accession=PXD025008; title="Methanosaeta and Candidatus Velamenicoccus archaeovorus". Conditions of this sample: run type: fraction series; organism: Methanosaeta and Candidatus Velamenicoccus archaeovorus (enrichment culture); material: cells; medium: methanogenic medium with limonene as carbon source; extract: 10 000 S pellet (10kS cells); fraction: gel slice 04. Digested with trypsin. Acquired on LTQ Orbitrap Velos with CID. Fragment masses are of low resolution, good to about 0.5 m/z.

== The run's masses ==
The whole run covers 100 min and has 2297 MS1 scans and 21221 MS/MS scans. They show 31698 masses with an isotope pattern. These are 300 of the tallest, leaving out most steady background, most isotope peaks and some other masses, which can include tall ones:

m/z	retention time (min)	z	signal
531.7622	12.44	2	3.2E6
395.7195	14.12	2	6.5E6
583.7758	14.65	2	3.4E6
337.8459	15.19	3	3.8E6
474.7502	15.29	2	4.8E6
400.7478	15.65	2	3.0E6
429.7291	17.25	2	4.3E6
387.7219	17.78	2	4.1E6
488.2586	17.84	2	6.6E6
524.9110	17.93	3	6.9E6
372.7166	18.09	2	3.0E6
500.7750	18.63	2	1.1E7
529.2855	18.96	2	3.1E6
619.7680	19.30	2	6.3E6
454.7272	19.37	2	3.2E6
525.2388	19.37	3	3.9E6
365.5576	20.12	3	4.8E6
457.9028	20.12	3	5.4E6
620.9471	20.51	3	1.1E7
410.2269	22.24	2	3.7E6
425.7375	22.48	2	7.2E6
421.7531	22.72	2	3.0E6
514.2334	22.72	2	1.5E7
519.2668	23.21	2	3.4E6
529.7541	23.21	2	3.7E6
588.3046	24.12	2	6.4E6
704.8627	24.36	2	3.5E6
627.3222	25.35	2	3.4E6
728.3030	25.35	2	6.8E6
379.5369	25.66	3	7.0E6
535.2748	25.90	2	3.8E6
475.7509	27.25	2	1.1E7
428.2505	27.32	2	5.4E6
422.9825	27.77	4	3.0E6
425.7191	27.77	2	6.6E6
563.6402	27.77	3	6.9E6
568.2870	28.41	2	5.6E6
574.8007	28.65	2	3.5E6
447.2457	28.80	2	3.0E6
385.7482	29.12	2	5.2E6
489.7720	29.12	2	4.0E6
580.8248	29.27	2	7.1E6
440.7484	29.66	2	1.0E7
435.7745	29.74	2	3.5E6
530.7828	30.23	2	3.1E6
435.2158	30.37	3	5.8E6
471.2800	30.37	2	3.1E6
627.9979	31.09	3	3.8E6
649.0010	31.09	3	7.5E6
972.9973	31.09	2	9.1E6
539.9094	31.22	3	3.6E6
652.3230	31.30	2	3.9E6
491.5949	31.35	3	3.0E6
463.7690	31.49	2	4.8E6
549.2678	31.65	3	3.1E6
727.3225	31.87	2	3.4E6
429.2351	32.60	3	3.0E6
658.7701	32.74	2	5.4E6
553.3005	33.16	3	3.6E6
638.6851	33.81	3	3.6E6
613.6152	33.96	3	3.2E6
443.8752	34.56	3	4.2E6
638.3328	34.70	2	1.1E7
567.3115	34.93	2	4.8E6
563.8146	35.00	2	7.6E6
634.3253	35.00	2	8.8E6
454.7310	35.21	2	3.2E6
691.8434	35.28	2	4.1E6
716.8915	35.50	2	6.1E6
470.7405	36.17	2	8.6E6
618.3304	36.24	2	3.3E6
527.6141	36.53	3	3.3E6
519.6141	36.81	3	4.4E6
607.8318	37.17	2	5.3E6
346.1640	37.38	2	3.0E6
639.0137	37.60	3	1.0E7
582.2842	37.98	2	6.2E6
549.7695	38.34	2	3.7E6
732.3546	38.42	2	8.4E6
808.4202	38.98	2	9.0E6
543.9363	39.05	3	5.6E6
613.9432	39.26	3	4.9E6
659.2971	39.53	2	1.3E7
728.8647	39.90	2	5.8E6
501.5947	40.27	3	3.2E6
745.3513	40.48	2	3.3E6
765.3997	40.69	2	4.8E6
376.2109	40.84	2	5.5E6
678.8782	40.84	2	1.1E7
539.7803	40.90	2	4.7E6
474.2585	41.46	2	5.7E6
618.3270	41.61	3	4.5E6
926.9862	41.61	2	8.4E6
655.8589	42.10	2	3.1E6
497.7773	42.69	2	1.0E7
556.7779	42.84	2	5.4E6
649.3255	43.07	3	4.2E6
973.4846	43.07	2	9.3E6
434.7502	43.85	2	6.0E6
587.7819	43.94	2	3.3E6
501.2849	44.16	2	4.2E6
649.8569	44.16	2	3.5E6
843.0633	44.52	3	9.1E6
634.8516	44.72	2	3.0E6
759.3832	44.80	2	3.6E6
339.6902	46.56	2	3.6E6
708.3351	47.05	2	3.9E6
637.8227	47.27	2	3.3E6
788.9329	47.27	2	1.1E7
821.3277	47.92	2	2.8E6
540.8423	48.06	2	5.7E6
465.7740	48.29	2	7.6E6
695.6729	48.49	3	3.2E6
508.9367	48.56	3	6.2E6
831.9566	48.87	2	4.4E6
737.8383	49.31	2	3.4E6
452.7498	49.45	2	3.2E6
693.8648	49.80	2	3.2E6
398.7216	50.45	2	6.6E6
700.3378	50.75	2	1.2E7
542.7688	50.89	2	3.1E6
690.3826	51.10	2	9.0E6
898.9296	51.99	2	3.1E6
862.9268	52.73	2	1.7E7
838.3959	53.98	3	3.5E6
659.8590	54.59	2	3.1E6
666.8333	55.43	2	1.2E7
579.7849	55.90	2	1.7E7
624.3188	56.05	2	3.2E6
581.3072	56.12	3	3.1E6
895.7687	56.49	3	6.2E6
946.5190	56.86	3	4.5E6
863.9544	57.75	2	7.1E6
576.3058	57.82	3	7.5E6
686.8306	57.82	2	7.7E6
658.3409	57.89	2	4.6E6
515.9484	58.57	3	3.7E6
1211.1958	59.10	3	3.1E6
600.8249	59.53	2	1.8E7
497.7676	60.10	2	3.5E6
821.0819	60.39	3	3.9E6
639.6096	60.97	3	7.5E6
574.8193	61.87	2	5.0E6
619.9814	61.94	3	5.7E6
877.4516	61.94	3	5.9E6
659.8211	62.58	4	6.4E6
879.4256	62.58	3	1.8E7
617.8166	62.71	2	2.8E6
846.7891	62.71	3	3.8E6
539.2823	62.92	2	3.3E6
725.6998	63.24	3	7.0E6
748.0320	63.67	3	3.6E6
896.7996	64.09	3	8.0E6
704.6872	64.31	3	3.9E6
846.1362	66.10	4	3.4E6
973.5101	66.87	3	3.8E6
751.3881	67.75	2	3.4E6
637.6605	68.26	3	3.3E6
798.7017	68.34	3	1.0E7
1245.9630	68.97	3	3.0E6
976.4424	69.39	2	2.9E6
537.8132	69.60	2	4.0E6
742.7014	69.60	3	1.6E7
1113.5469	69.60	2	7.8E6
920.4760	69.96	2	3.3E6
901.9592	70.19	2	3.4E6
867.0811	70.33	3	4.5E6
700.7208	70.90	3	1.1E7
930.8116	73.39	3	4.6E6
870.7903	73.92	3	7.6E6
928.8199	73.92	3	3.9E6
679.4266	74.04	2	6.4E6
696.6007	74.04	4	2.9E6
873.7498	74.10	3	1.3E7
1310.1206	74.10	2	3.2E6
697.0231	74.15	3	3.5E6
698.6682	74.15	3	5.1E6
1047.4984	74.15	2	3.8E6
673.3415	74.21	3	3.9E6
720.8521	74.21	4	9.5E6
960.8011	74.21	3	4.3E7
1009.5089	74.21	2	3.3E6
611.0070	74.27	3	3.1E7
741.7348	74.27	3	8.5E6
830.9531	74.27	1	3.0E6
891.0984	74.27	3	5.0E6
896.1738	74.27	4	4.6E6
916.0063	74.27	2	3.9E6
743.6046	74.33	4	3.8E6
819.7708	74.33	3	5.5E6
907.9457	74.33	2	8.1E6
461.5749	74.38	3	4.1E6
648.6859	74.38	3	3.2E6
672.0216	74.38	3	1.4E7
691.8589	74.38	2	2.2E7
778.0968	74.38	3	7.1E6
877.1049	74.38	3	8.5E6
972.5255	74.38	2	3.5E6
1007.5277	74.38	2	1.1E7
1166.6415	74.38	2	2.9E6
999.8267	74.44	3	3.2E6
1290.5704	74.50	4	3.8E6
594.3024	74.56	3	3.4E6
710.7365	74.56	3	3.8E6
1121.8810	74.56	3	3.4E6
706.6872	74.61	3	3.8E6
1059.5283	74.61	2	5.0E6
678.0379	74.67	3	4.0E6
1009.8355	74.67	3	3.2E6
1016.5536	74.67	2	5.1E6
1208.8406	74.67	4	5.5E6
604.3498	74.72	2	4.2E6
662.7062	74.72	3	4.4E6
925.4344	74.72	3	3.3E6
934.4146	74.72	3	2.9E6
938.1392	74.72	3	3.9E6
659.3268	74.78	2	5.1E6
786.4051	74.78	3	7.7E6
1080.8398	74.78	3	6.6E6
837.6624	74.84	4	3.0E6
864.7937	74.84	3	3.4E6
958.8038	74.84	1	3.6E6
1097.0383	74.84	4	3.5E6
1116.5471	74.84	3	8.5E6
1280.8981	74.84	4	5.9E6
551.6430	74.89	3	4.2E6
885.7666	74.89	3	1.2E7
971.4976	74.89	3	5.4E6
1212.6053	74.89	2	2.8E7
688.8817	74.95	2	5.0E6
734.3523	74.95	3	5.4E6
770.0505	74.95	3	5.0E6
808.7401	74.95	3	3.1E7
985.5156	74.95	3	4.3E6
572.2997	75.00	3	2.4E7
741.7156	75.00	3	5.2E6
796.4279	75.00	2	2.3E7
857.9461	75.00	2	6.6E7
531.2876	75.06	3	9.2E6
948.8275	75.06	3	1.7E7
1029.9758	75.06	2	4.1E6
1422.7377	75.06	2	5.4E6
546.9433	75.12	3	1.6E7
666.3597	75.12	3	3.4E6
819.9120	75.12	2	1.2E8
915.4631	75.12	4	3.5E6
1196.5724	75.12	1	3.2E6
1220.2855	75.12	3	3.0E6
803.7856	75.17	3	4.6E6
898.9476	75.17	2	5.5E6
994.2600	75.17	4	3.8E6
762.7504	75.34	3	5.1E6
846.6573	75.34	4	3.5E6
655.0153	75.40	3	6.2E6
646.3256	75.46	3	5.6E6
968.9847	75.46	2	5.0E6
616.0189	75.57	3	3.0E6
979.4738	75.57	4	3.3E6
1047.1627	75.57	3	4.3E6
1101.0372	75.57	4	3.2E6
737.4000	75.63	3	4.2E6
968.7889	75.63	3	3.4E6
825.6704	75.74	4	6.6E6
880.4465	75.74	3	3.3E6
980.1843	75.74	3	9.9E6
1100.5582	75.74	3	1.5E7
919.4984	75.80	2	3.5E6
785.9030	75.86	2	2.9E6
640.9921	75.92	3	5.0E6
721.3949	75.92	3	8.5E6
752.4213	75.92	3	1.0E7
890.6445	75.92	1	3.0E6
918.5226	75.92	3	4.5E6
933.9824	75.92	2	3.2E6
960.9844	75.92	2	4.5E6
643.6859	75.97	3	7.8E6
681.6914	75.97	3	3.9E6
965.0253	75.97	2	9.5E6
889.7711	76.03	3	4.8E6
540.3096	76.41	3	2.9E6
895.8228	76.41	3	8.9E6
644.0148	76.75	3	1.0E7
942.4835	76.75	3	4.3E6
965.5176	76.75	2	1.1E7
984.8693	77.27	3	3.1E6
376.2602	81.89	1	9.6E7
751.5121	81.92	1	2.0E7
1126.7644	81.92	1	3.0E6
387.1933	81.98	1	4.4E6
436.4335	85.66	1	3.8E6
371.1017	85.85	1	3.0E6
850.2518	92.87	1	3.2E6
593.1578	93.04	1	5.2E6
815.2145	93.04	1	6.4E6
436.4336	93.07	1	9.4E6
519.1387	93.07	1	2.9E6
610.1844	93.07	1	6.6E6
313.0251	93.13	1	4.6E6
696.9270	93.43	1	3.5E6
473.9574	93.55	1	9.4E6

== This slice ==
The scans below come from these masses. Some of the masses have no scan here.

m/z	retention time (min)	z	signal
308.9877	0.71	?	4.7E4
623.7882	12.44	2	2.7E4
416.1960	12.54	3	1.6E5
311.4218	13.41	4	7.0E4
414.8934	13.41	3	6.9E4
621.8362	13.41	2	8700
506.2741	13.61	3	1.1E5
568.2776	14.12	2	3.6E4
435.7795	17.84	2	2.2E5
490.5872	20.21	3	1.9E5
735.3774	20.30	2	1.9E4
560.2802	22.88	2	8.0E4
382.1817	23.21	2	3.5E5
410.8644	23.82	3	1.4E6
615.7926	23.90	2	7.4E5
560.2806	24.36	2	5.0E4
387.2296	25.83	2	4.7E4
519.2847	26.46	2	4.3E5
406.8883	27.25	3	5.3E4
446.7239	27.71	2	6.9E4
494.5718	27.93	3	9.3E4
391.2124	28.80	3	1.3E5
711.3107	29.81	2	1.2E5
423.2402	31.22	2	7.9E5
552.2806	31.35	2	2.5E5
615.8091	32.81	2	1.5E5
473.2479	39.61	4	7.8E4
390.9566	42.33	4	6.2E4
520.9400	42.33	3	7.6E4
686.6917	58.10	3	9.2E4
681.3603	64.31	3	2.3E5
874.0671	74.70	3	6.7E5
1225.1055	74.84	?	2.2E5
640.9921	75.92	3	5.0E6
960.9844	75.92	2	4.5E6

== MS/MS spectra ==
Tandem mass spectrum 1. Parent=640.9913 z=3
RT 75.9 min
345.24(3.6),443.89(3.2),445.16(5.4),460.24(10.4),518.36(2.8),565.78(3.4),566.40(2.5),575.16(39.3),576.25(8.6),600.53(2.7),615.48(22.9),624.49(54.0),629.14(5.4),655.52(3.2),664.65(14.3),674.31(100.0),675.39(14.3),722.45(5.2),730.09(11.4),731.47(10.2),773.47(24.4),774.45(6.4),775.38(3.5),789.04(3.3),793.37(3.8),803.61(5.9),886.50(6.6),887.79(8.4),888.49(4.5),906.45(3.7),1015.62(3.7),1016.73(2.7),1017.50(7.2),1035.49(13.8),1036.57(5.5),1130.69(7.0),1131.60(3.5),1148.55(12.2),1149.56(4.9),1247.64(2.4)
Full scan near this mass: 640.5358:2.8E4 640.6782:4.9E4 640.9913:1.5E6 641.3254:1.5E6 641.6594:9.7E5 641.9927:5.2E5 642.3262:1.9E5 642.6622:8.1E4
Proposed sequence: ESVFMQALELVVDDPTK - 0.99
Fragment assignments: y3 (345.24), y4 (460.24), y6 (674.31), y7 (773.47), y8 (886.50), y8²⁺ (443.89), y9 (1015.62), y11²⁺ (600.53), y12²⁺ (664.65), y13²⁺ (730.09), y14²⁺ (803.61), b7 (793.37), b8 (906.45), b9 (1035.49), b9²⁺ (518.36), b10 (1148.55), b11 (1247.64), b11²⁺ (624.49), b13²⁺ (731.47), b14²⁺ (789.04), y12-H2O²⁺ (655.52), b4-H2O (445.16), b9-H2O (1017.50), b10-H2O²⁺ (565.78), b11-H2O²⁺ (615.48), y5 or b10²⁺ (575.16), b16²⁺ or y16-H2O²⁺ (887.79), y6+i (675.39), y7+i (774.45), y9+i (1016.73), b9+i (1036.57), b10+i (1149.56)

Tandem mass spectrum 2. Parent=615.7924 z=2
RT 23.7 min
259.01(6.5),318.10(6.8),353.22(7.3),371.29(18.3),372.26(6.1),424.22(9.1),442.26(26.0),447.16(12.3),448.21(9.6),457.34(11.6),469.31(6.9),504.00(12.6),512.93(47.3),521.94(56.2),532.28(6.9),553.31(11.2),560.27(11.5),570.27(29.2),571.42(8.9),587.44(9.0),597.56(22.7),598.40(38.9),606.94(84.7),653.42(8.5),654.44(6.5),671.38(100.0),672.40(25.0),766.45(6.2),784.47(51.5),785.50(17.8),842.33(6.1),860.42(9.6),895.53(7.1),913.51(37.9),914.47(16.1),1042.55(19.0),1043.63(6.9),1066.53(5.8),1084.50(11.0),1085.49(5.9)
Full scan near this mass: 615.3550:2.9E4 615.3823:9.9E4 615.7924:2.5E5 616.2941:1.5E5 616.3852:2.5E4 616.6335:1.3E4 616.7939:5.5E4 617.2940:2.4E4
Proposed sequence: GMEELTQASHK - 0.99
Fragment assignments: y3 (371.29), y4 (442.26), y5 (570.27), y6 (671.38), y7 (784.47), y8 (913.51), y8²⁺ (457.34), y9 (1042.55), y9²⁺ (521.94), y10²⁺ (587.44), b3 (318.10), b4 (447.16), b5 (560.27), b8 (860.42), b10 (1084.50), y3-H2O (353.22), y4-H2O (424.22), y5-NH3 (553.31), y6-H2O (653.42), y7-H2O (766.45), y8-H2O (895.53), y9-H2O²⁺ (512.93), b8-H2O (842.33), b10-H2O (1066.53), a5 (532.28), precursor-H2O²⁺ (606.94), y3+i (372.26), y5+i (571.42), y6+i (672.40), y7+i (785.50), y8+i (914.47), y9+i (1043.63), b10+i (1085.49)

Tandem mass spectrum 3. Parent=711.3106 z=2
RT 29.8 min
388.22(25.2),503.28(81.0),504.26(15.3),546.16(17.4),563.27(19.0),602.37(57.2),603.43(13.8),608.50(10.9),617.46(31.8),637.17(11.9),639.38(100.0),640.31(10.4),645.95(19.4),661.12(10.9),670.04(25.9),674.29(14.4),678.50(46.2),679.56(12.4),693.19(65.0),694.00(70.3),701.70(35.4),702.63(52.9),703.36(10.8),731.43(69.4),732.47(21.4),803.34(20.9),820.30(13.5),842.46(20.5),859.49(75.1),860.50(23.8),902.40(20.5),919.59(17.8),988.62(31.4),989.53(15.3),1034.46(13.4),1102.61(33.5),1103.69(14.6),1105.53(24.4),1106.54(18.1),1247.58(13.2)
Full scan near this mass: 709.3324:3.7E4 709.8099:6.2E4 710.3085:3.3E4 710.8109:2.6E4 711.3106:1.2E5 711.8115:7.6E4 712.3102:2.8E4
Proposed sequence: MGMNEQEVDNVR - 0.99
Fragment assignments: y3 (388.22), y4 (503.28), y5 (602.37), y6 (731.43), y7 (859.49), y8 (988.62), y9 (1102.61), y10²⁺ (617.46), y11²⁺ (645.95), b5 (563.27), b7 (820.30), b9 (1034.46), b11 (1247.58), y7-NH3 (842.46), y10-H2O²⁺ (608.50), b5-NH3 (546.16), b6-NH3 (674.29), b7-NH3 (803.34), b8-NH3 (902.40), precursor-H2O²⁺ (702.63), y4+i (504.26), y5+i (603.43), y6+i (732.47), y7+i (860.50), y8+i (989.53), y9+i (1103.69)

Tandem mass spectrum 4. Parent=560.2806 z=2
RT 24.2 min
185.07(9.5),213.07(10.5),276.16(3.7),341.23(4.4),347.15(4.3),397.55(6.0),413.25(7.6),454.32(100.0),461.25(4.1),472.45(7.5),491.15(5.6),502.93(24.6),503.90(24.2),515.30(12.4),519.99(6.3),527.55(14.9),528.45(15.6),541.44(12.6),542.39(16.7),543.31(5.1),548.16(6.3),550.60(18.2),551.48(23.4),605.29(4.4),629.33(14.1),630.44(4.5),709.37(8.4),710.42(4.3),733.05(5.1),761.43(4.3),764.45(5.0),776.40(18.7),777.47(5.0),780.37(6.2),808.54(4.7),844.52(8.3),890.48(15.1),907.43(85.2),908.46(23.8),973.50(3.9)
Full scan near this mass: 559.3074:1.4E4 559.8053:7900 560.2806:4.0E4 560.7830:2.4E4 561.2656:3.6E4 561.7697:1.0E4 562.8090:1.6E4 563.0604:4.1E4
Proposed sequence: IVMM(+15.99)NPAAEK - 0.95
Fragment assignments: y2 (276.16), y3 (347.15), y5 (515.30), y6 (629.33), y7 (776.40), y8 (907.43), y8²⁺ (454.32), b2 (213.07), b4 (491.15), b5 (605.29), b8 (844.52), b9 (973.50), y8-NH3 (890.48), a2 (185.07), precursor-H2O²⁺ (551.48), y6+i (630.44), y7+i (777.47), y8+i (908.46)

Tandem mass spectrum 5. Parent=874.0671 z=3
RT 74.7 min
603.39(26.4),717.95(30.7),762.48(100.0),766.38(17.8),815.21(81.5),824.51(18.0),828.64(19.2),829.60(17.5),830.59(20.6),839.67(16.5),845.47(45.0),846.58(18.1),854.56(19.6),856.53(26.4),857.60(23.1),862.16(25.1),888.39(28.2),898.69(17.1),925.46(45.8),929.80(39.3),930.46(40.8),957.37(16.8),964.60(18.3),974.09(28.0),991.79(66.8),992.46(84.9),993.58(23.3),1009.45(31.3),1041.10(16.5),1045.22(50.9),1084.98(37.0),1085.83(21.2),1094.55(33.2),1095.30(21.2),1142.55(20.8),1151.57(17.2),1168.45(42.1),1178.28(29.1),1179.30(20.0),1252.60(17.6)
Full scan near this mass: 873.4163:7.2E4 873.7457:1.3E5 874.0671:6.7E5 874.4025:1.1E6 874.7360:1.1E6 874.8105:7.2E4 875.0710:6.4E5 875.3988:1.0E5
Proposed sequence: FGSNEYFFPYTVDQYPLEFEK - 0.90
Fragment assignments: y6 (762.48), y7 (925.46), y9 (1168.45), y12²⁺ (766.38), y13²⁺ (815.21), y14²⁺ (888.39), b7 (845.47), b8 (992.46), b10 (1252.60), b15²⁺ (929.80), y9-NH3 (1151.57), b12-H2O²⁺ (717.95), b7+i (846.58), b8+i (993.58)

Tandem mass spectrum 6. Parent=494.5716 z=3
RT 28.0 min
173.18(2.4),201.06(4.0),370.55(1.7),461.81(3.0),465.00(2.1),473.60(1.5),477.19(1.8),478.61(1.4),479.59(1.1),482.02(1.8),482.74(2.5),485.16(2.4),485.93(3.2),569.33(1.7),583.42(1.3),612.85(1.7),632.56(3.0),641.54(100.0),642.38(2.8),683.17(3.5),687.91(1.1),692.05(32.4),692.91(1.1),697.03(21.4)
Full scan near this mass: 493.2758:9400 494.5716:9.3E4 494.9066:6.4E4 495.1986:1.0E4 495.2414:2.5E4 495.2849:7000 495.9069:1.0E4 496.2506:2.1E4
Proposed sequence: VTGSYEHYEQLR - 0.90
Fragment assignments: y10²⁺ (641.54), y11²⁺ (692.05), y11³⁺ (461.81), b2 (201.06)

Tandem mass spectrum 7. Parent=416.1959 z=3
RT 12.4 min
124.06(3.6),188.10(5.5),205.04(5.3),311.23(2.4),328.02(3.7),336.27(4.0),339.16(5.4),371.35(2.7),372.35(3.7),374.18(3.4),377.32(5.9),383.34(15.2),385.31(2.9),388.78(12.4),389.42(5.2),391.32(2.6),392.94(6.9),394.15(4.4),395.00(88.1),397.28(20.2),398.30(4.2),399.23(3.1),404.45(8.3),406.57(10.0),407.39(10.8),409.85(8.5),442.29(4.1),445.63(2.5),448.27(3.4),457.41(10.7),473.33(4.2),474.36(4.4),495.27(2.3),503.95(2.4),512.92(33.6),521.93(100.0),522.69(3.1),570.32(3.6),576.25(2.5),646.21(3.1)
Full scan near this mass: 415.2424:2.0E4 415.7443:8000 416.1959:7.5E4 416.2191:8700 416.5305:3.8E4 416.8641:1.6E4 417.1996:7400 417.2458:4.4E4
Compared with scan 2, the neutral mass is about 16.00 Da heavier. Recurring here: that scan's y3, y4, y5, y8²⁺ and y9²⁺. Shifted by that mass: that scan's b5 to 576.25.
Proposed sequence: GM(+15.99)EELTQASHK - 0.99
Fragment assignments: y3 (371.35), y4 (442.29), y5 (570.32), y6²⁺ (336.27), y7²⁺ (392.94), y8²⁺ (457.41), y9²⁺ (521.93), y10³⁺ (397.28), b2 (205.04), b5 (576.25), y9-H2O²⁺ (512.92)

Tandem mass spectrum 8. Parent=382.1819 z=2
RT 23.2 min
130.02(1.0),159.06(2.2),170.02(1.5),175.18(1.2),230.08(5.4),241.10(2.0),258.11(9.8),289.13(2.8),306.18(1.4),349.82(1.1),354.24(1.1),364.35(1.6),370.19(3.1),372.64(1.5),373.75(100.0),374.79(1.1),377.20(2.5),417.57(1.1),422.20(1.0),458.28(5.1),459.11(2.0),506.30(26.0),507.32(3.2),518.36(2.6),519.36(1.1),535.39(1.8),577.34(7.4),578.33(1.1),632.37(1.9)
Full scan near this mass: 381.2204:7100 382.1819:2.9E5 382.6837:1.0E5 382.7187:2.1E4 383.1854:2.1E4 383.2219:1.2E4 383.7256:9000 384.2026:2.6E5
Proposed sequence: not identified

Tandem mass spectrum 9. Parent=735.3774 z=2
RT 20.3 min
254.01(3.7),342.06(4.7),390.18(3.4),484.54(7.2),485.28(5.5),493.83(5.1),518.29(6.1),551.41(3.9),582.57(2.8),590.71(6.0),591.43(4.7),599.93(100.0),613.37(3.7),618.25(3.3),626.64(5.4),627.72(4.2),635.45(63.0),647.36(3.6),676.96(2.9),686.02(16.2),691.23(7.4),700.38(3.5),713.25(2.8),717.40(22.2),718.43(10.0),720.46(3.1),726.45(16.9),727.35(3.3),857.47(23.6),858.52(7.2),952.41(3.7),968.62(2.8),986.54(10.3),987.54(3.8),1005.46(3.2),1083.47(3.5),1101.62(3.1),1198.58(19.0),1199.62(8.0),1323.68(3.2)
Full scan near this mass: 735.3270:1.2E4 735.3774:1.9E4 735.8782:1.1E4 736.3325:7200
Proposed sequence: VTAPDEPIEKNEK - 0.99
Fragment assignments: y3 (390.18), y4 (518.29), y5 (647.36), y7 (857.47), y8 (986.54), y8²⁺ (493.83), y9 (1101.62), y9²⁺ (551.41), y10 (1198.58), y10²⁺ (599.93), y11²⁺ (635.45), y12²⁺ (686.02), b6 (613.37), b9 (952.41), b12 (1323.68), y8-H2O (968.62), y9-H2O (1083.47), b3-H2O (254.01), precursor-H2O²⁺ (726.45), y7+i (858.52), y8+i (987.54), y10+i (1199.62)

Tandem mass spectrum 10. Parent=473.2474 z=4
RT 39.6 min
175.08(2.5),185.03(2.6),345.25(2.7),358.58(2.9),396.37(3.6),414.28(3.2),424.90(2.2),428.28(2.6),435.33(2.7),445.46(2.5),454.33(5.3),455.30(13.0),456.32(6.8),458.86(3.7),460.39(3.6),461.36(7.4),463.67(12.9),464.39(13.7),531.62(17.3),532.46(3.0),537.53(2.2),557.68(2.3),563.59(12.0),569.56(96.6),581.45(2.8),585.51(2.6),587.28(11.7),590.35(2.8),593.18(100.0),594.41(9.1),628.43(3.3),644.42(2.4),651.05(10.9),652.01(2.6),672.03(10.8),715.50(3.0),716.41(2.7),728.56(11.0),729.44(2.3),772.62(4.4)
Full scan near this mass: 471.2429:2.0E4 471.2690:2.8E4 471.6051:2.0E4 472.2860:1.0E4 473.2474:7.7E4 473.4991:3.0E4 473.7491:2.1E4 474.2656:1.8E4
Proposed sequence: LAIHLSGDHENLENISK - 0.99
Fragment assignments: y4 (461.36), y5 (590.35), y11²⁺ (628.43), y12²⁺ (672.03), y13²⁺ (728.56), y14³⁺ (531.62), y15³⁺ (569.56), y16³⁺ (593.18), b2 (185.03), b4 (435.33), b12²⁺ (651.05), b13²⁺ (715.50), b14²⁺ (772.62), b9-H2O²⁺ (463.67)

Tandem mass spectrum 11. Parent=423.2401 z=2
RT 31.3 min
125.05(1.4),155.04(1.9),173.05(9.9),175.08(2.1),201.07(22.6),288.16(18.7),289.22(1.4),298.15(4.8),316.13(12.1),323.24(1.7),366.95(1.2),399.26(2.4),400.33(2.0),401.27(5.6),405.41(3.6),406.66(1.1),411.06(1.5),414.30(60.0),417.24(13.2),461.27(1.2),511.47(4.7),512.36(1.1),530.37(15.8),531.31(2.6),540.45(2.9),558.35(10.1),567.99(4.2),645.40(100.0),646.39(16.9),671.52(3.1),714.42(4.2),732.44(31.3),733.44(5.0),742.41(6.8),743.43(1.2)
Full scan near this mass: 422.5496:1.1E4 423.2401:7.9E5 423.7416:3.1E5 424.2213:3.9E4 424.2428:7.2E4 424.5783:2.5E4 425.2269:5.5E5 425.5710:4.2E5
Proposed sequence: ISVEEIR - 0.75
Fragment assignments: y1 (175.08), y2 (288.16), y3 (417.24), y5 (645.40), y6 (732.44), b2 (201.07), b5 (558.35), b6 (671.52), y3-H2O (399.26), y6-H2O (714.42), b5-H2O (540.45), a2 (173.05), a4 (401.27), a5 (530.37), precursor-H2O²⁺ (414.30), y5+i (646.39), y6+i (733.44)

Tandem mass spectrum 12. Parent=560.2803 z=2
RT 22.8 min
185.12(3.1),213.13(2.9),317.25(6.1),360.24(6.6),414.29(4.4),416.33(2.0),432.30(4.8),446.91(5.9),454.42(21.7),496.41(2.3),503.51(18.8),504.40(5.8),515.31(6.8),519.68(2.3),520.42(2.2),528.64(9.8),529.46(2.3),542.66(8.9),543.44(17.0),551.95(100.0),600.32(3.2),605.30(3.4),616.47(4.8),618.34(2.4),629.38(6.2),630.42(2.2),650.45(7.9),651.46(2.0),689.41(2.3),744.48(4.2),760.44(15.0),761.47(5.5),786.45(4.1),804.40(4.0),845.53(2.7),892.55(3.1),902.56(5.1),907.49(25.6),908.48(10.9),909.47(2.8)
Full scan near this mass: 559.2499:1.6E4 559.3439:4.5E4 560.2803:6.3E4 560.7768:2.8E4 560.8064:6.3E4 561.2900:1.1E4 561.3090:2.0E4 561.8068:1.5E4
Same precursor as scan 4. A modification may sit on another residue here, which would move the fragments between the two sites. Recurring here: scan 4's b2, b5, y5, y6, y8 and y8²⁺.
Proposed sequence: IVM(+15.99)MNPAAEK - 0.98
Fragment assignments: y5 (515.31), y6 (629.38), y7 (760.44), y8 (907.49), y8²⁺ (454.42), b2 (213.13), b3 (360.24), b5 (605.30), a2 (185.12), y6+i (630.42), y7+i (761.47), y8+i (908.48)

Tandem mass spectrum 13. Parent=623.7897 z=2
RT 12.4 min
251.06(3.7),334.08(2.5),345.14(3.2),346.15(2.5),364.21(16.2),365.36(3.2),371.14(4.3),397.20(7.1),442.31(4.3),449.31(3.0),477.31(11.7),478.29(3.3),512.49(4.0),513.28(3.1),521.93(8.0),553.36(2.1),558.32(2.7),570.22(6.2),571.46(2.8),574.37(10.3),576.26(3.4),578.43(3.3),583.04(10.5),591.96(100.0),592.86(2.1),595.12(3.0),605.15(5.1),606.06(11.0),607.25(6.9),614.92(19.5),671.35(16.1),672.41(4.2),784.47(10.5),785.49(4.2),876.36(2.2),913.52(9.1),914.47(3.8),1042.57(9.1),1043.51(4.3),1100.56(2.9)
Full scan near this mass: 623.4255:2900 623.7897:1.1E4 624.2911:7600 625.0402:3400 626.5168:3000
The same neutral mass as scan 7, at another charge and at about the same time. The peaks in common include that scan's b5, y3, y4, y5 and y9²⁺.
Proposed sequence: GM(+15.99)EELTQASHK - 0.99
Fragment assignments: y3 (371.14), y4 (442.31), y5 (570.22), y6 (671.35), y7 (784.47), y8 (913.52), y9 (1042.57), y9²⁺ (521.93), b3 (334.08), b5 (576.26), b8 (876.36), b10 (1100.56), y5-NH3 (553.36), b5-H2O (558.32), precursor-H2O²⁺ (614.92), y6+i (672.41), y7+i (785.49), y8+i (914.47), y9+i (1043.51)

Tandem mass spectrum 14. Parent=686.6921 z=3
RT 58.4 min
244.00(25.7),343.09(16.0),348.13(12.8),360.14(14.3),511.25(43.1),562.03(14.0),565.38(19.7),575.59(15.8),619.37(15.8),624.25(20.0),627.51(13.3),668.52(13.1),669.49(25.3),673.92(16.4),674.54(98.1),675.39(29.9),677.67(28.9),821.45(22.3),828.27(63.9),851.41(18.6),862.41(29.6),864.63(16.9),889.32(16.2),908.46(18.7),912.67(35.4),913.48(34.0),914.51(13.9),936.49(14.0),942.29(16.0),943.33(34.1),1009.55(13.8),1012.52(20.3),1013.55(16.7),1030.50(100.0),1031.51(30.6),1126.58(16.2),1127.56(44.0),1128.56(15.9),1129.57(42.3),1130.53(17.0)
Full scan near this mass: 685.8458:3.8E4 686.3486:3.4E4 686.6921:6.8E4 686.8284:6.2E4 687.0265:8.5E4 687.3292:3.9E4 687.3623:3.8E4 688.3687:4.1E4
Proposed sequence: GVHNAMLGGVITSFPM(+15.99)VGVR - 0.90
Fragment assignments: y6 (674.54), y7 (821.45), y8 (908.46), y9 (1009.55), y10²⁺ (562.03), y13²⁺ (668.52), b10 (936.49), b13²⁺ (619.37), b17²⁺ (864.63), y6+i (675.39)

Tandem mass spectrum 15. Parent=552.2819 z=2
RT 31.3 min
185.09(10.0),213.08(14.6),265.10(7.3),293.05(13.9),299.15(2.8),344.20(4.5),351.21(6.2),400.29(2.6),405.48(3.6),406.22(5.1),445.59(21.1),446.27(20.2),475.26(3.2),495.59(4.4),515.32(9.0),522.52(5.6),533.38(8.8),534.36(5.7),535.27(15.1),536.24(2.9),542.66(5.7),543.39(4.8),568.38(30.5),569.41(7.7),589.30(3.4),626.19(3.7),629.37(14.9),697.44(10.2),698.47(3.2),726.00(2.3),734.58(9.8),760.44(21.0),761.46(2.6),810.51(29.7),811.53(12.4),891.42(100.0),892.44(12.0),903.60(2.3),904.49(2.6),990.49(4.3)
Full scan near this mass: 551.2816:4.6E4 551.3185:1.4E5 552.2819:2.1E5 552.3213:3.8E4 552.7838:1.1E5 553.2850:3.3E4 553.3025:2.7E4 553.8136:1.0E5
Compared with scan 12, this peptide measures about 16.00 Da lighter. Recurring here: that scan's b2, y5, y6 and y7. Moved by the same mass, divided by the ion's charge: scan 12's b3 to 344.20, b5 to 589.30, y8 to 891.42, y8²⁺ to 446.27.
Proposed sequence: IVMMNPAAEK - 0.99
Fragment assignments: y5 (515.32), y6 (629.37), y7 (760.44), y8 (891.42), y8²⁺ (446.27), y9 (990.49), b2 (213.08), b3 (344.20), b4 (475.26), b5 (589.30), y4-H2O (400.29), b8-H2O (810.51), a2 (185.09), precursor-H2O²⁺ (543.39), y7+i (761.46), b8-H2O+i (811.53), y8+i (892.44)

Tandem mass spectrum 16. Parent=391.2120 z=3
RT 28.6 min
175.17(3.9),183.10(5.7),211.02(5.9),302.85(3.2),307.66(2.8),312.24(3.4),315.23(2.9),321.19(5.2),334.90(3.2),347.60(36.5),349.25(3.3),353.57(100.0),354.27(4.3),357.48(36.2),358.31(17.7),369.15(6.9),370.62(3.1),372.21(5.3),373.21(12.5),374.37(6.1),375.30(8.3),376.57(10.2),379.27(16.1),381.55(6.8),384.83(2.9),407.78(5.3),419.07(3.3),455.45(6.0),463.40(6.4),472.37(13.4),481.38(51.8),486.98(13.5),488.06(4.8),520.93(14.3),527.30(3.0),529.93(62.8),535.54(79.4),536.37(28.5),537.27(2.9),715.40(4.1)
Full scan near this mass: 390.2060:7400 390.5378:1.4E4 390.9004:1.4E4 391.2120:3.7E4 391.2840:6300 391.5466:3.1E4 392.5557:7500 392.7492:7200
Proposed sequence: LPFVTSGTGHR - 0.99
Fragment assignments: y1 (175.17), y2 (312.24), y3 (369.15), y5 (527.30), y6²⁺ (307.66), y7 (715.40), y8²⁺ (407.78), y9²⁺ (481.38), y10²⁺ (529.93), y10³⁺ (353.57), b2 (211.02), y9-H2O²⁺ (472.37), y10-H2O²⁺ (520.93), a2 (183.10)

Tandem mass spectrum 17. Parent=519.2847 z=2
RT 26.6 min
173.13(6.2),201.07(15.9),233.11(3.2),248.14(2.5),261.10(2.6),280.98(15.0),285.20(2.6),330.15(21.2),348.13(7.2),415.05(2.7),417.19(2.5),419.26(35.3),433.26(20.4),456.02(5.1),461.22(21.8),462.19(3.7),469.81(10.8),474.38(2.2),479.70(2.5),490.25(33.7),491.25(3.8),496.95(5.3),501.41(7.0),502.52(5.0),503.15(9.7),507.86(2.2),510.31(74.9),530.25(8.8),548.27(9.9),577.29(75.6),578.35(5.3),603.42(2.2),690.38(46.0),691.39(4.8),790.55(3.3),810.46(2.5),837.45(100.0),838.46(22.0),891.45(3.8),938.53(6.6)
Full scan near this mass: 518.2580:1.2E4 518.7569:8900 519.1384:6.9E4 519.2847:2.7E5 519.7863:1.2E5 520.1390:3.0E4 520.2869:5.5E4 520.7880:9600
Proposed sequence: VTFISGNATK - 0.99
Fragment assignments: y2 (248.14), y4 (433.26), y5 (490.25), y6 (577.29), y7 (690.38), y8 (837.45), y8²⁺ (419.26), y9 (938.53), y9²⁺ (469.81), b2 (201.07), b3 (348.13), b4 (461.22), b5 (548.27), b9 (891.45), b3-H2O (330.15), b5-H2O (530.25), a2 (173.13), precursor-H2O²⁺ (510.31), b4+i (462.19), y5+i (491.25), y6+i (578.35), y8+i (838.46)

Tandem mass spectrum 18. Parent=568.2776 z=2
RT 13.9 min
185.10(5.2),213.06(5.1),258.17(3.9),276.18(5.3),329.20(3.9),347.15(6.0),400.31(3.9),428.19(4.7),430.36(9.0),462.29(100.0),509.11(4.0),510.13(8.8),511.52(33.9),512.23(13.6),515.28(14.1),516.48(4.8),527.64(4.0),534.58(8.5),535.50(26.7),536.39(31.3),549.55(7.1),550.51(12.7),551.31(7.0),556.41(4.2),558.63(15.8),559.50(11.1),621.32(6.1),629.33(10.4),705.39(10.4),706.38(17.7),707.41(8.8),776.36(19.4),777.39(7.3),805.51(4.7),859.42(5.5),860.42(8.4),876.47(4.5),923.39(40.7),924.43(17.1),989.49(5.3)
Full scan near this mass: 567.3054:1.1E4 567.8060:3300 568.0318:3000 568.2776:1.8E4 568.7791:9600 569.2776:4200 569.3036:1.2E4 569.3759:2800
Against scan 4, the neutral mass is about 15.99 Da heavier. Recurring here: that scan's b2, y2, y3, y5, y6 and y7. Shifted by that mass, divided by the ion's charge: scan 4's b5 to 621.32, b8 to 860.42, b9 to 989.49, y8 to 923.39, y8²⁺ to 462.29.
Proposed sequence: IVM(+15.99)M(+15.99)NPAAEK - 0.99
Fragment assignments: y2 (276.18), y3 (347.15), y5 (515.28), y6 (629.33), y7 (776.36), y8 (923.39), y8²⁺ (462.29), y9²⁺ (511.52), b2 (213.06), b5 (621.32), b8 (860.42), b9 (989.49), y3-H2O (329.20), y4-H2O (400.31), a2 (185.10), y5+i (516.48), y7+i (777.39), y8+i (924.43)

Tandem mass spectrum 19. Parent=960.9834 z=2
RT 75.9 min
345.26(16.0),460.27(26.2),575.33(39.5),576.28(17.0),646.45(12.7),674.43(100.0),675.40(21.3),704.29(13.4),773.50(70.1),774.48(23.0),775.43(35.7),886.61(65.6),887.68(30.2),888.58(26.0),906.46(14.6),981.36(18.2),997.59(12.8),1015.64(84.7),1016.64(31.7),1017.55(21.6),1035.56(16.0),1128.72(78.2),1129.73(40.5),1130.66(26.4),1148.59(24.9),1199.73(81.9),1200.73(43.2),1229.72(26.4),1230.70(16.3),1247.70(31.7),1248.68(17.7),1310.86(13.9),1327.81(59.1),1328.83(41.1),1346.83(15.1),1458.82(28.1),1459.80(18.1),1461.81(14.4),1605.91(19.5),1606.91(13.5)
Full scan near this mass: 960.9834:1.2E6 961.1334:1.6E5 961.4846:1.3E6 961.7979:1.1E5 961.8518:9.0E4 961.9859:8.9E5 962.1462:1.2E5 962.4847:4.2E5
The same neutral mass as scan 1, in a different charge state and at about the same time. Recurring here: scan 1's b10, b11, y3, y4, y6, y7, y8 and y9.
Proposed sequence: ESVFMQALELVVDDPTK - 0.99
Fragment assignments: y3 (345.26), y4 (460.27), y5 (575.33), y6 (674.43), y7 (773.50), y8 (886.61), y9 (1015.64), y10 (1128.72), y11 (1199.73), y12 (1327.81), y13 (1458.82), y14 (1605.91), b8 (906.46), b9 (1035.56), b10 (1148.59), b11 (1247.70), b12 (1346.83), b13 (1461.81), y9-H2O (997.59), y12-NH3 (1310.86), b6-H2O (704.29), b7-H2O (775.43), b11-H2O (1229.72), y6+i (675.40), y7+i (774.48), y8+i (887.68), y9+i (1016.64), y10+i (1129.73), y11+i (1200.73), b11+i (1248.68), y12+i (1328.83), y13+i (1459.80), y14+i (1606.91)

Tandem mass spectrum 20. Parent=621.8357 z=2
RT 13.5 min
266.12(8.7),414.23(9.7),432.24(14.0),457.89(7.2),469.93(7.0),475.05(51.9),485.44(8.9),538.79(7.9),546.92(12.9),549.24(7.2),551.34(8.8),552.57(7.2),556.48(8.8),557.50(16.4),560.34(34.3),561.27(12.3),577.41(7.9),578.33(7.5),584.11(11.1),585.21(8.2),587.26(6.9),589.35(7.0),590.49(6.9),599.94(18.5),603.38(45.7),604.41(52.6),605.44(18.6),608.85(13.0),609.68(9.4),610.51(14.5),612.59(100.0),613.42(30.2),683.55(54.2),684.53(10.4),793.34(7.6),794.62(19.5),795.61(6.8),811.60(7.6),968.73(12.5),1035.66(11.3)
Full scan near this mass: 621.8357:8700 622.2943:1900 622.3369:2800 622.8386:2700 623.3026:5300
Proposed sequence: MYHQPTPLKK - 0.99
Fragment assignments: y4 (485.44), y6 (683.55), y7 (811.60), y8²⁺ (475.05), y9²⁺ (556.48), b3 (432.24), b4 (560.34), y7-NH3 (794.62), b3-H2O (414.23), precursor-H2O²⁺ (612.59), b4+i (561.27), y6+i (684.53), y7-NH3+i (795.61)

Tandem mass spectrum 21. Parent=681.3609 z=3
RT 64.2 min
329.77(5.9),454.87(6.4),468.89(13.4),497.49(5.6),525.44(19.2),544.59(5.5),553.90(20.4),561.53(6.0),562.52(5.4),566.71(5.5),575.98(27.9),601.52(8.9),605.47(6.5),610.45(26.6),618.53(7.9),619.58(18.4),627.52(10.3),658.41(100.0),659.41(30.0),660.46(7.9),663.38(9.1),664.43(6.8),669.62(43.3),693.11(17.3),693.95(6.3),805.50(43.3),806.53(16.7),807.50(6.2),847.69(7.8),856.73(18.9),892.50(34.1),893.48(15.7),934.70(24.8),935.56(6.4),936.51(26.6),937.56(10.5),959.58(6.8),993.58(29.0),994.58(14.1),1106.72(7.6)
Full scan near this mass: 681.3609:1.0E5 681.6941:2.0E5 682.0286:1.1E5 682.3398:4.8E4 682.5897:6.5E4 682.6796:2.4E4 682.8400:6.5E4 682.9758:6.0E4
Against scan 14, this peptide measures about 15.99 Da lighter. Recurring here: that scan's b10 and b13²⁺. Shifted by that mass, divided by the ion's charge: scan 14's b17²⁺ to 856.73, y6 to 658.41, y7 to 805.50, y8 to 892.50, y9 to 993.58.
Proposed sequence: GVHNAMLGGVITSFPMVGVR - 0.99
Fragment assignments: y6 (658.41), y6²⁺ (329.77), y7 (805.50), y8 (892.50), y9 (993.58), y9²⁺ (497.49), y10 (1106.72), y10²⁺ (553.90), b10 (936.51), b10²⁺ (468.89), b11²⁺ (525.44), b12²⁺ (575.98), b13²⁺ (619.58), b14²⁺ (693.11), b17²⁺ (856.73), b17-H2O²⁺ (847.69), b13-H2O²⁺ or b6 (610.45), b19²⁺ or y18-H2O²⁺ (934.70), y6+i (659.41), y7+i (806.53), y8+i (893.48), b10+i (937.56), y9+i (994.58)

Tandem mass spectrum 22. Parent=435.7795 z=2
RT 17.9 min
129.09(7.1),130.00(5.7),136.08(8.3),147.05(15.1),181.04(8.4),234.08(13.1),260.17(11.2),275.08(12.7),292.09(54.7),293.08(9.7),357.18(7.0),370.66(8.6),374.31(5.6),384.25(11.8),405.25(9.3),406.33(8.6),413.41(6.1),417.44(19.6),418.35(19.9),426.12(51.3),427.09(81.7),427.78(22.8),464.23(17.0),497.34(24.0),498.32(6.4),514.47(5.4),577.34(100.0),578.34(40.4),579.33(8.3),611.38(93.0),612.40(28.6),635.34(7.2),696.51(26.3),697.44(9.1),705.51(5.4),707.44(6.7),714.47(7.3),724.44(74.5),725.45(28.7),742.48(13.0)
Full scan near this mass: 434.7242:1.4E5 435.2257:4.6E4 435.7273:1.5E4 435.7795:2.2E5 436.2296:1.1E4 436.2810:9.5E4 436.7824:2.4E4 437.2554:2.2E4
Proposed sequence: RVGALNLK - 0.90
Fragment assignments: y1 (147.05), y2 (260.17), y3 (374.31), y7 (714.47), b4 (384.25), b5 (497.34), b6 (611.38), b7 (724.44), y3-NH3 (357.18), b7-NH3 (707.44), precursor-H2O²⁺ (427.09), b5+i (498.32), b6+i (612.40), b7+i (725.45)

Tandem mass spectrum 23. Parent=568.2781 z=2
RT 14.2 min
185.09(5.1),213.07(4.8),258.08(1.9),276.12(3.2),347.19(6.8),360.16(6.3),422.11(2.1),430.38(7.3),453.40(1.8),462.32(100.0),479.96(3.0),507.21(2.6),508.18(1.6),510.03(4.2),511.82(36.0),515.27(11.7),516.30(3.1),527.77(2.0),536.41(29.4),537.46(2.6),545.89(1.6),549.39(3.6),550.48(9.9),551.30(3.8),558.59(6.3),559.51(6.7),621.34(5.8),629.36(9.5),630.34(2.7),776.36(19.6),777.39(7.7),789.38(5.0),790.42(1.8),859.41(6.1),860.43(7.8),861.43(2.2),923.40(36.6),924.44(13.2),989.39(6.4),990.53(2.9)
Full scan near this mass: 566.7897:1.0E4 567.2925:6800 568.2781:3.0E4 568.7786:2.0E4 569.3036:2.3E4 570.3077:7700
Same precursor as scan 18 and at about the same time. Shared peaks include scan 18's y2, y3, y5, y6, y7, y8, y8²⁺ and y9²⁺.
Proposed sequence: IVM(+15.99)M(+15.99)NPAAEK - 0.99
Fragment assignments: y2 (276.12), y3 (347.19), y5 (515.27), y6 (629.36), y7 (776.36), y8 (923.40), y8²⁺ (462.32), y9²⁺ (511.82), b2 (213.07), b3 (360.16), b4 (507.21), b5 (621.34), b7 (789.38), b8 (860.43), b9 (989.39), a2 (185.09), y5+i (516.30), y6+i (630.34), y7+i (777.39), b7+i (790.42), b8+i (861.43), y8+i (924.44), b9+i (990.53)

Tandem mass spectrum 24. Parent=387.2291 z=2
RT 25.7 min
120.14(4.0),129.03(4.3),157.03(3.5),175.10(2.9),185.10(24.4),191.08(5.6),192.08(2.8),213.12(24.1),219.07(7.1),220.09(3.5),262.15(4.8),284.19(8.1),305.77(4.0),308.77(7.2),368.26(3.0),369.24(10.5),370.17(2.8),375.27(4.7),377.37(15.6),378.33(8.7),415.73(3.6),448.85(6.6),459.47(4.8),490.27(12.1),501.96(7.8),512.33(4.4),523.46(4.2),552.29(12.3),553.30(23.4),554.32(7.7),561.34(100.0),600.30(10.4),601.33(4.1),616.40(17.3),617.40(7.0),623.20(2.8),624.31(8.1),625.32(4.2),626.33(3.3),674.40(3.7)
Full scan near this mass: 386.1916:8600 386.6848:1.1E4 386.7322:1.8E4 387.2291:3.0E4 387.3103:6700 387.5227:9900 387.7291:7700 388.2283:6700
Proposed sequence: VIAEVSR - 0.80
Fragment assignments: y1 (175.10), y2 (262.15), y4 (490.27), y5 (561.34), y6 (674.40), b2 (213.12), b3 (284.19), b5 (512.33), y1-H2O (157.03), a2 (185.10)

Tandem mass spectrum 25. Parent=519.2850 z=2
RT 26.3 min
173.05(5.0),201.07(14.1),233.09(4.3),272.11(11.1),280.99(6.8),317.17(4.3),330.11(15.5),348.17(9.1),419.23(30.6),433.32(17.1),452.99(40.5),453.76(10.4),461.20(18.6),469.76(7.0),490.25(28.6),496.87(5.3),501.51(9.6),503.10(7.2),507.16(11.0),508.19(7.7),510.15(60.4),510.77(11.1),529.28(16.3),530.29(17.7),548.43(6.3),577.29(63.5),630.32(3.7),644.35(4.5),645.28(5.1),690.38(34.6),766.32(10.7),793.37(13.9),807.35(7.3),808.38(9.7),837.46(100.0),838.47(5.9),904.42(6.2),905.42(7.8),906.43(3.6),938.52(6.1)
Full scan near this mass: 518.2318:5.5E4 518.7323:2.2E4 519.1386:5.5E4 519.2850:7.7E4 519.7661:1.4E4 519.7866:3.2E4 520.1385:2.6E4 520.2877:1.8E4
The same precursor as scan 17 and at about the same time. Shared peaks include scan 17's b5, y5, y6, y7, y8, y8²⁺, y9 and y9²⁺.
Proposed sequence: VTFISGNATK - 0.99
Fragment assignments: y5 (490.25), y6 (577.29), y7 (690.38), y8 (837.46), y8²⁺ (419.23), y9 (938.52), y9²⁺ (469.76), b2 (201.07), b3 (348.17), b4 (461.20), b5 (548.43), b3-H2O (330.11), b5-H2O (530.29), a2 (173.05), y4 or a4 (433.32), precursor-H2O²⁺ (510.15), y8+i (838.47)

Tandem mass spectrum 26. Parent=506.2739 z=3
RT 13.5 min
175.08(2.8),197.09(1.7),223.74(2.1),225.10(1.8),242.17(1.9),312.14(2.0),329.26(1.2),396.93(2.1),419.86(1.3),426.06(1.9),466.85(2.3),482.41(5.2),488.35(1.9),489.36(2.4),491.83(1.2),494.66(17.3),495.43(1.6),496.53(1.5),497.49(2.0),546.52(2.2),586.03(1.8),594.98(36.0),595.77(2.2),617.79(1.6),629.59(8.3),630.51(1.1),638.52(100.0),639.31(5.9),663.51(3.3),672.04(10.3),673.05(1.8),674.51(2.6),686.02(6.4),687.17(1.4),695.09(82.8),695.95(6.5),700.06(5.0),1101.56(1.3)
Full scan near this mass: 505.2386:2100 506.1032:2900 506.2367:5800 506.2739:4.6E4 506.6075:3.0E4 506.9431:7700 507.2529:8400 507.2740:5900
Proposed sequence: KLSPAGTSTVERDR - 0.99
Fragment assignments: y1 (175.08), y3²⁺ (223.74), y5 (674.51), y8²⁺ (482.41), y10²⁺ (546.52), y11²⁺ (594.98), y11³⁺ (396.93), y12²⁺ (638.52), y13²⁺ (695.09), b13²⁺ (672.04), y12-H2O²⁺ (629.59), y13-H2O²⁺ (686.02)

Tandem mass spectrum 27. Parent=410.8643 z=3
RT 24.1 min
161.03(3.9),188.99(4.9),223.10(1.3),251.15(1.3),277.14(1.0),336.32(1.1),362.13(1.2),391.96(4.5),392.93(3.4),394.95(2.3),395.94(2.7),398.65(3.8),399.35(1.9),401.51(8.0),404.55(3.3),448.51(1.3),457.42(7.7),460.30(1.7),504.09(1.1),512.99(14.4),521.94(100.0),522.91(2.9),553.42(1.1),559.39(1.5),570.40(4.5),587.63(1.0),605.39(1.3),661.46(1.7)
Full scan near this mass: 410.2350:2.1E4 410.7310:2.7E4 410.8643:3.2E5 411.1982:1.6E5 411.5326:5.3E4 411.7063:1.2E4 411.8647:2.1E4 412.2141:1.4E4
The same neutral mass as scan 2, at another charge and at about the same time. The peaks in common include that scan's y5, y8²⁺ and y9²⁺.
Proposed sequence: GMEELTQASHK - 0.99
Fragment assignments: y5 (570.40), y8²⁺ (457.42), y9²⁺ (521.94), b2 (188.99), y9-H2O²⁺ (512.99), a2 (161.03)

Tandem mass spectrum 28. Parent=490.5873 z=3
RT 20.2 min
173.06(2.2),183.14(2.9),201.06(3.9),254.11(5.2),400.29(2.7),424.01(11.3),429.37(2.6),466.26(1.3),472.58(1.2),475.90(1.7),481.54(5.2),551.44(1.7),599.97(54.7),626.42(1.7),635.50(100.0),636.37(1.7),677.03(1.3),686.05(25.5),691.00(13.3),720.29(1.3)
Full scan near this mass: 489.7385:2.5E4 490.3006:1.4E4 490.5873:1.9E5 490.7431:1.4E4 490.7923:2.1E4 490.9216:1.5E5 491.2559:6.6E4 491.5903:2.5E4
The same neutral mass as scan 9, in a different charge state and at about the same time. Shared peaks include scan 9's y10²⁺, y11²⁺ and y12²⁺.
Proposed sequence: VTAPDEPIEKNEK - 0.90
Fragment assignments: y7²⁺ (429.37), y10²⁺ (599.97), y10³⁺ (400.29), y11²⁺ (635.50), y11³⁺ (424.01), y12²⁺ (686.05), b2 (201.06), b2-H2O (183.14), a2 (173.06)

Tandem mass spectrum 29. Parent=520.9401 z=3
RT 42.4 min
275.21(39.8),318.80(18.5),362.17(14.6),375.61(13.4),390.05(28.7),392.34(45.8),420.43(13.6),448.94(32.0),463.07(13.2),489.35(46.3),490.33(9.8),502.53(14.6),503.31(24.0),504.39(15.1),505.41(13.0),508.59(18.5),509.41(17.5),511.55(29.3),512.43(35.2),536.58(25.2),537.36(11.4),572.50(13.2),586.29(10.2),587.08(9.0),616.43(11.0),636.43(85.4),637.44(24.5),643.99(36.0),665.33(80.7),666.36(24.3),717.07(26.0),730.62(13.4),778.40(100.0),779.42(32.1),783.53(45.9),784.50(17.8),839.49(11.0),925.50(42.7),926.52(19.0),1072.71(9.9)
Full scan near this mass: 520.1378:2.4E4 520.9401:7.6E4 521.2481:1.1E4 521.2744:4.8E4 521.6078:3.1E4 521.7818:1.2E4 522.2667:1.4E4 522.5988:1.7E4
Proposed sequence: SRYEEIFFVDKK - 0.99
Fragment assignments: y2 (275.21), y4 (489.35), y5 (636.43), y5²⁺ (318.80), y6 (783.53), y6²⁺ (392.34), y7²⁺ (448.94), b5 (665.33), b6 (778.40), b6²⁺ (390.05), b7 (925.50), b9²⁺ (586.29), b10²⁺ (643.99), y4+i (490.33), y5+i (637.44), b5+i (666.36), b6+i (779.42), y6+i (784.50), b7+i (926.52)

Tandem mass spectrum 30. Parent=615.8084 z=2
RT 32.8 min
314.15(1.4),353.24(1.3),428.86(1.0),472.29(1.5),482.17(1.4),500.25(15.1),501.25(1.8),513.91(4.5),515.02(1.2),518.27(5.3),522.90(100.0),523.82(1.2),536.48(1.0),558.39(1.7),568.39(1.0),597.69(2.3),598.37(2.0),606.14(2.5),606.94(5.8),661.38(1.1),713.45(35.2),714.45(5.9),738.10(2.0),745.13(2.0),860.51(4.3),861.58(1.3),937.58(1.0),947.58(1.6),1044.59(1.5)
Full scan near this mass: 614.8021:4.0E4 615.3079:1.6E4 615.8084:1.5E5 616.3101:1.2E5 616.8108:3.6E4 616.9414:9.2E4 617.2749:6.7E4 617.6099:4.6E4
Proposed sequence: DAPSFPGQAGGVK - 0.90
Fragment assignments: y8 (713.45), y9 (860.51), y11²⁺ (522.90), b5 (518.27), y11-H2O²⁺ (513.91), b5-H2O (500.25), precursor-H2O²⁺ (606.94), b5-H2O+i (501.25), y8+i (714.45), y9+i (861.58)

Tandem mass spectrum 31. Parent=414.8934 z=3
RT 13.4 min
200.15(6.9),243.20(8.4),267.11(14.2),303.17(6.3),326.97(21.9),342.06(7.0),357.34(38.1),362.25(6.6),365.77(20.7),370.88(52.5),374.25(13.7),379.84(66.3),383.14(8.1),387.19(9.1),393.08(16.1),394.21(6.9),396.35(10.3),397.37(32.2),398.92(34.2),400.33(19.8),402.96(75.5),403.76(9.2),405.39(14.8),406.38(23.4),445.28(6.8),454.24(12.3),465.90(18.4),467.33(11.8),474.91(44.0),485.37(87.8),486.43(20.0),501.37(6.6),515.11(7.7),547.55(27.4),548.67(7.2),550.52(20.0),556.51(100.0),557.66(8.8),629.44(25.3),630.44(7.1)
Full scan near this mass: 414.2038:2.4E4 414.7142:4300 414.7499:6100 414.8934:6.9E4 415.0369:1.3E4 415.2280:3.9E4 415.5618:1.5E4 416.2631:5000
Same neutral mass as scan 20, in a different charge state and at about the same time. Shared peaks include scan 20's y4, y8²⁺ and y9²⁺.
Proposed sequence: MYHQPTPLKK - 0.99
Fragment assignments: y4 (485.37), y4²⁺ (243.20), y7²⁺ (406.38), y8²⁺ (474.91), y9²⁺ (556.51), b6²⁺ (379.84), y4-H2O (467.33), a2 (267.11), y4+i (486.43)

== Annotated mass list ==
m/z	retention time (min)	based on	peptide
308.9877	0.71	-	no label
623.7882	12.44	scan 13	GM(+15.99)EELTQASHK
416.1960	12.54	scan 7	GM(+15.99)EELTQASHK
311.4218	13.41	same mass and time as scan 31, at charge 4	MYHQPTPLKK
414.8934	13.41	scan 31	MYHQPTPLKK
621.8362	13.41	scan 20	MYHQPTPLKK
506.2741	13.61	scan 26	KLSPAGTSTVERDR
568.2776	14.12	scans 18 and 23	IVM(+15.99)M(+15.99)NPAAEK
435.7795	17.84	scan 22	RVGALNLK
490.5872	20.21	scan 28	VTAPDEPIEKNEK
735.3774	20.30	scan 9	VTAPDEPIEKNEK
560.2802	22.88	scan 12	IVM(+15.99)MNPAAEK
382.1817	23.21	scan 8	no label
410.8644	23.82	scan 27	GMEELTQASHK
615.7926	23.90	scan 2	GMEELTQASHK
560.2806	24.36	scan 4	IVMM(+15.99)NPAAEK
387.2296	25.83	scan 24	VIAEVSR (uncertain)
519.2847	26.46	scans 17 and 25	VTFISGNATK
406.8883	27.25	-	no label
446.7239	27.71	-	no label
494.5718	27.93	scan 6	VTGSYEHYEQLR
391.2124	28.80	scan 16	LPFVTSGTGHR
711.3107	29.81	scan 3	MGMNEQEVDNVR
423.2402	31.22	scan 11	ISVEEIR (uncertain)
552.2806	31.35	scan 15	IVMMNPAAEK
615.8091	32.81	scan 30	DAPSFPGQAGGVK
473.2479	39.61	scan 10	LAIHLSGDHENLENISK
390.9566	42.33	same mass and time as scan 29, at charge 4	SRYEEIFFVDKK
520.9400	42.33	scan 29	SRYEEIFFVDKK
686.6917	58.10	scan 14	GVHNAMLGGVITSFPM(+15.99)VGVR
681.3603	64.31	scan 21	GVHNAMLGGVITSFPMVGVR
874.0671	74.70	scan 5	FGSNEYFFPYTVDQYPLEFEK
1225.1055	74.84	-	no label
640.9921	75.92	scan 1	ESVFMQALELVVDDPTK
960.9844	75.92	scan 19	ESVFMQALELVVDDPTK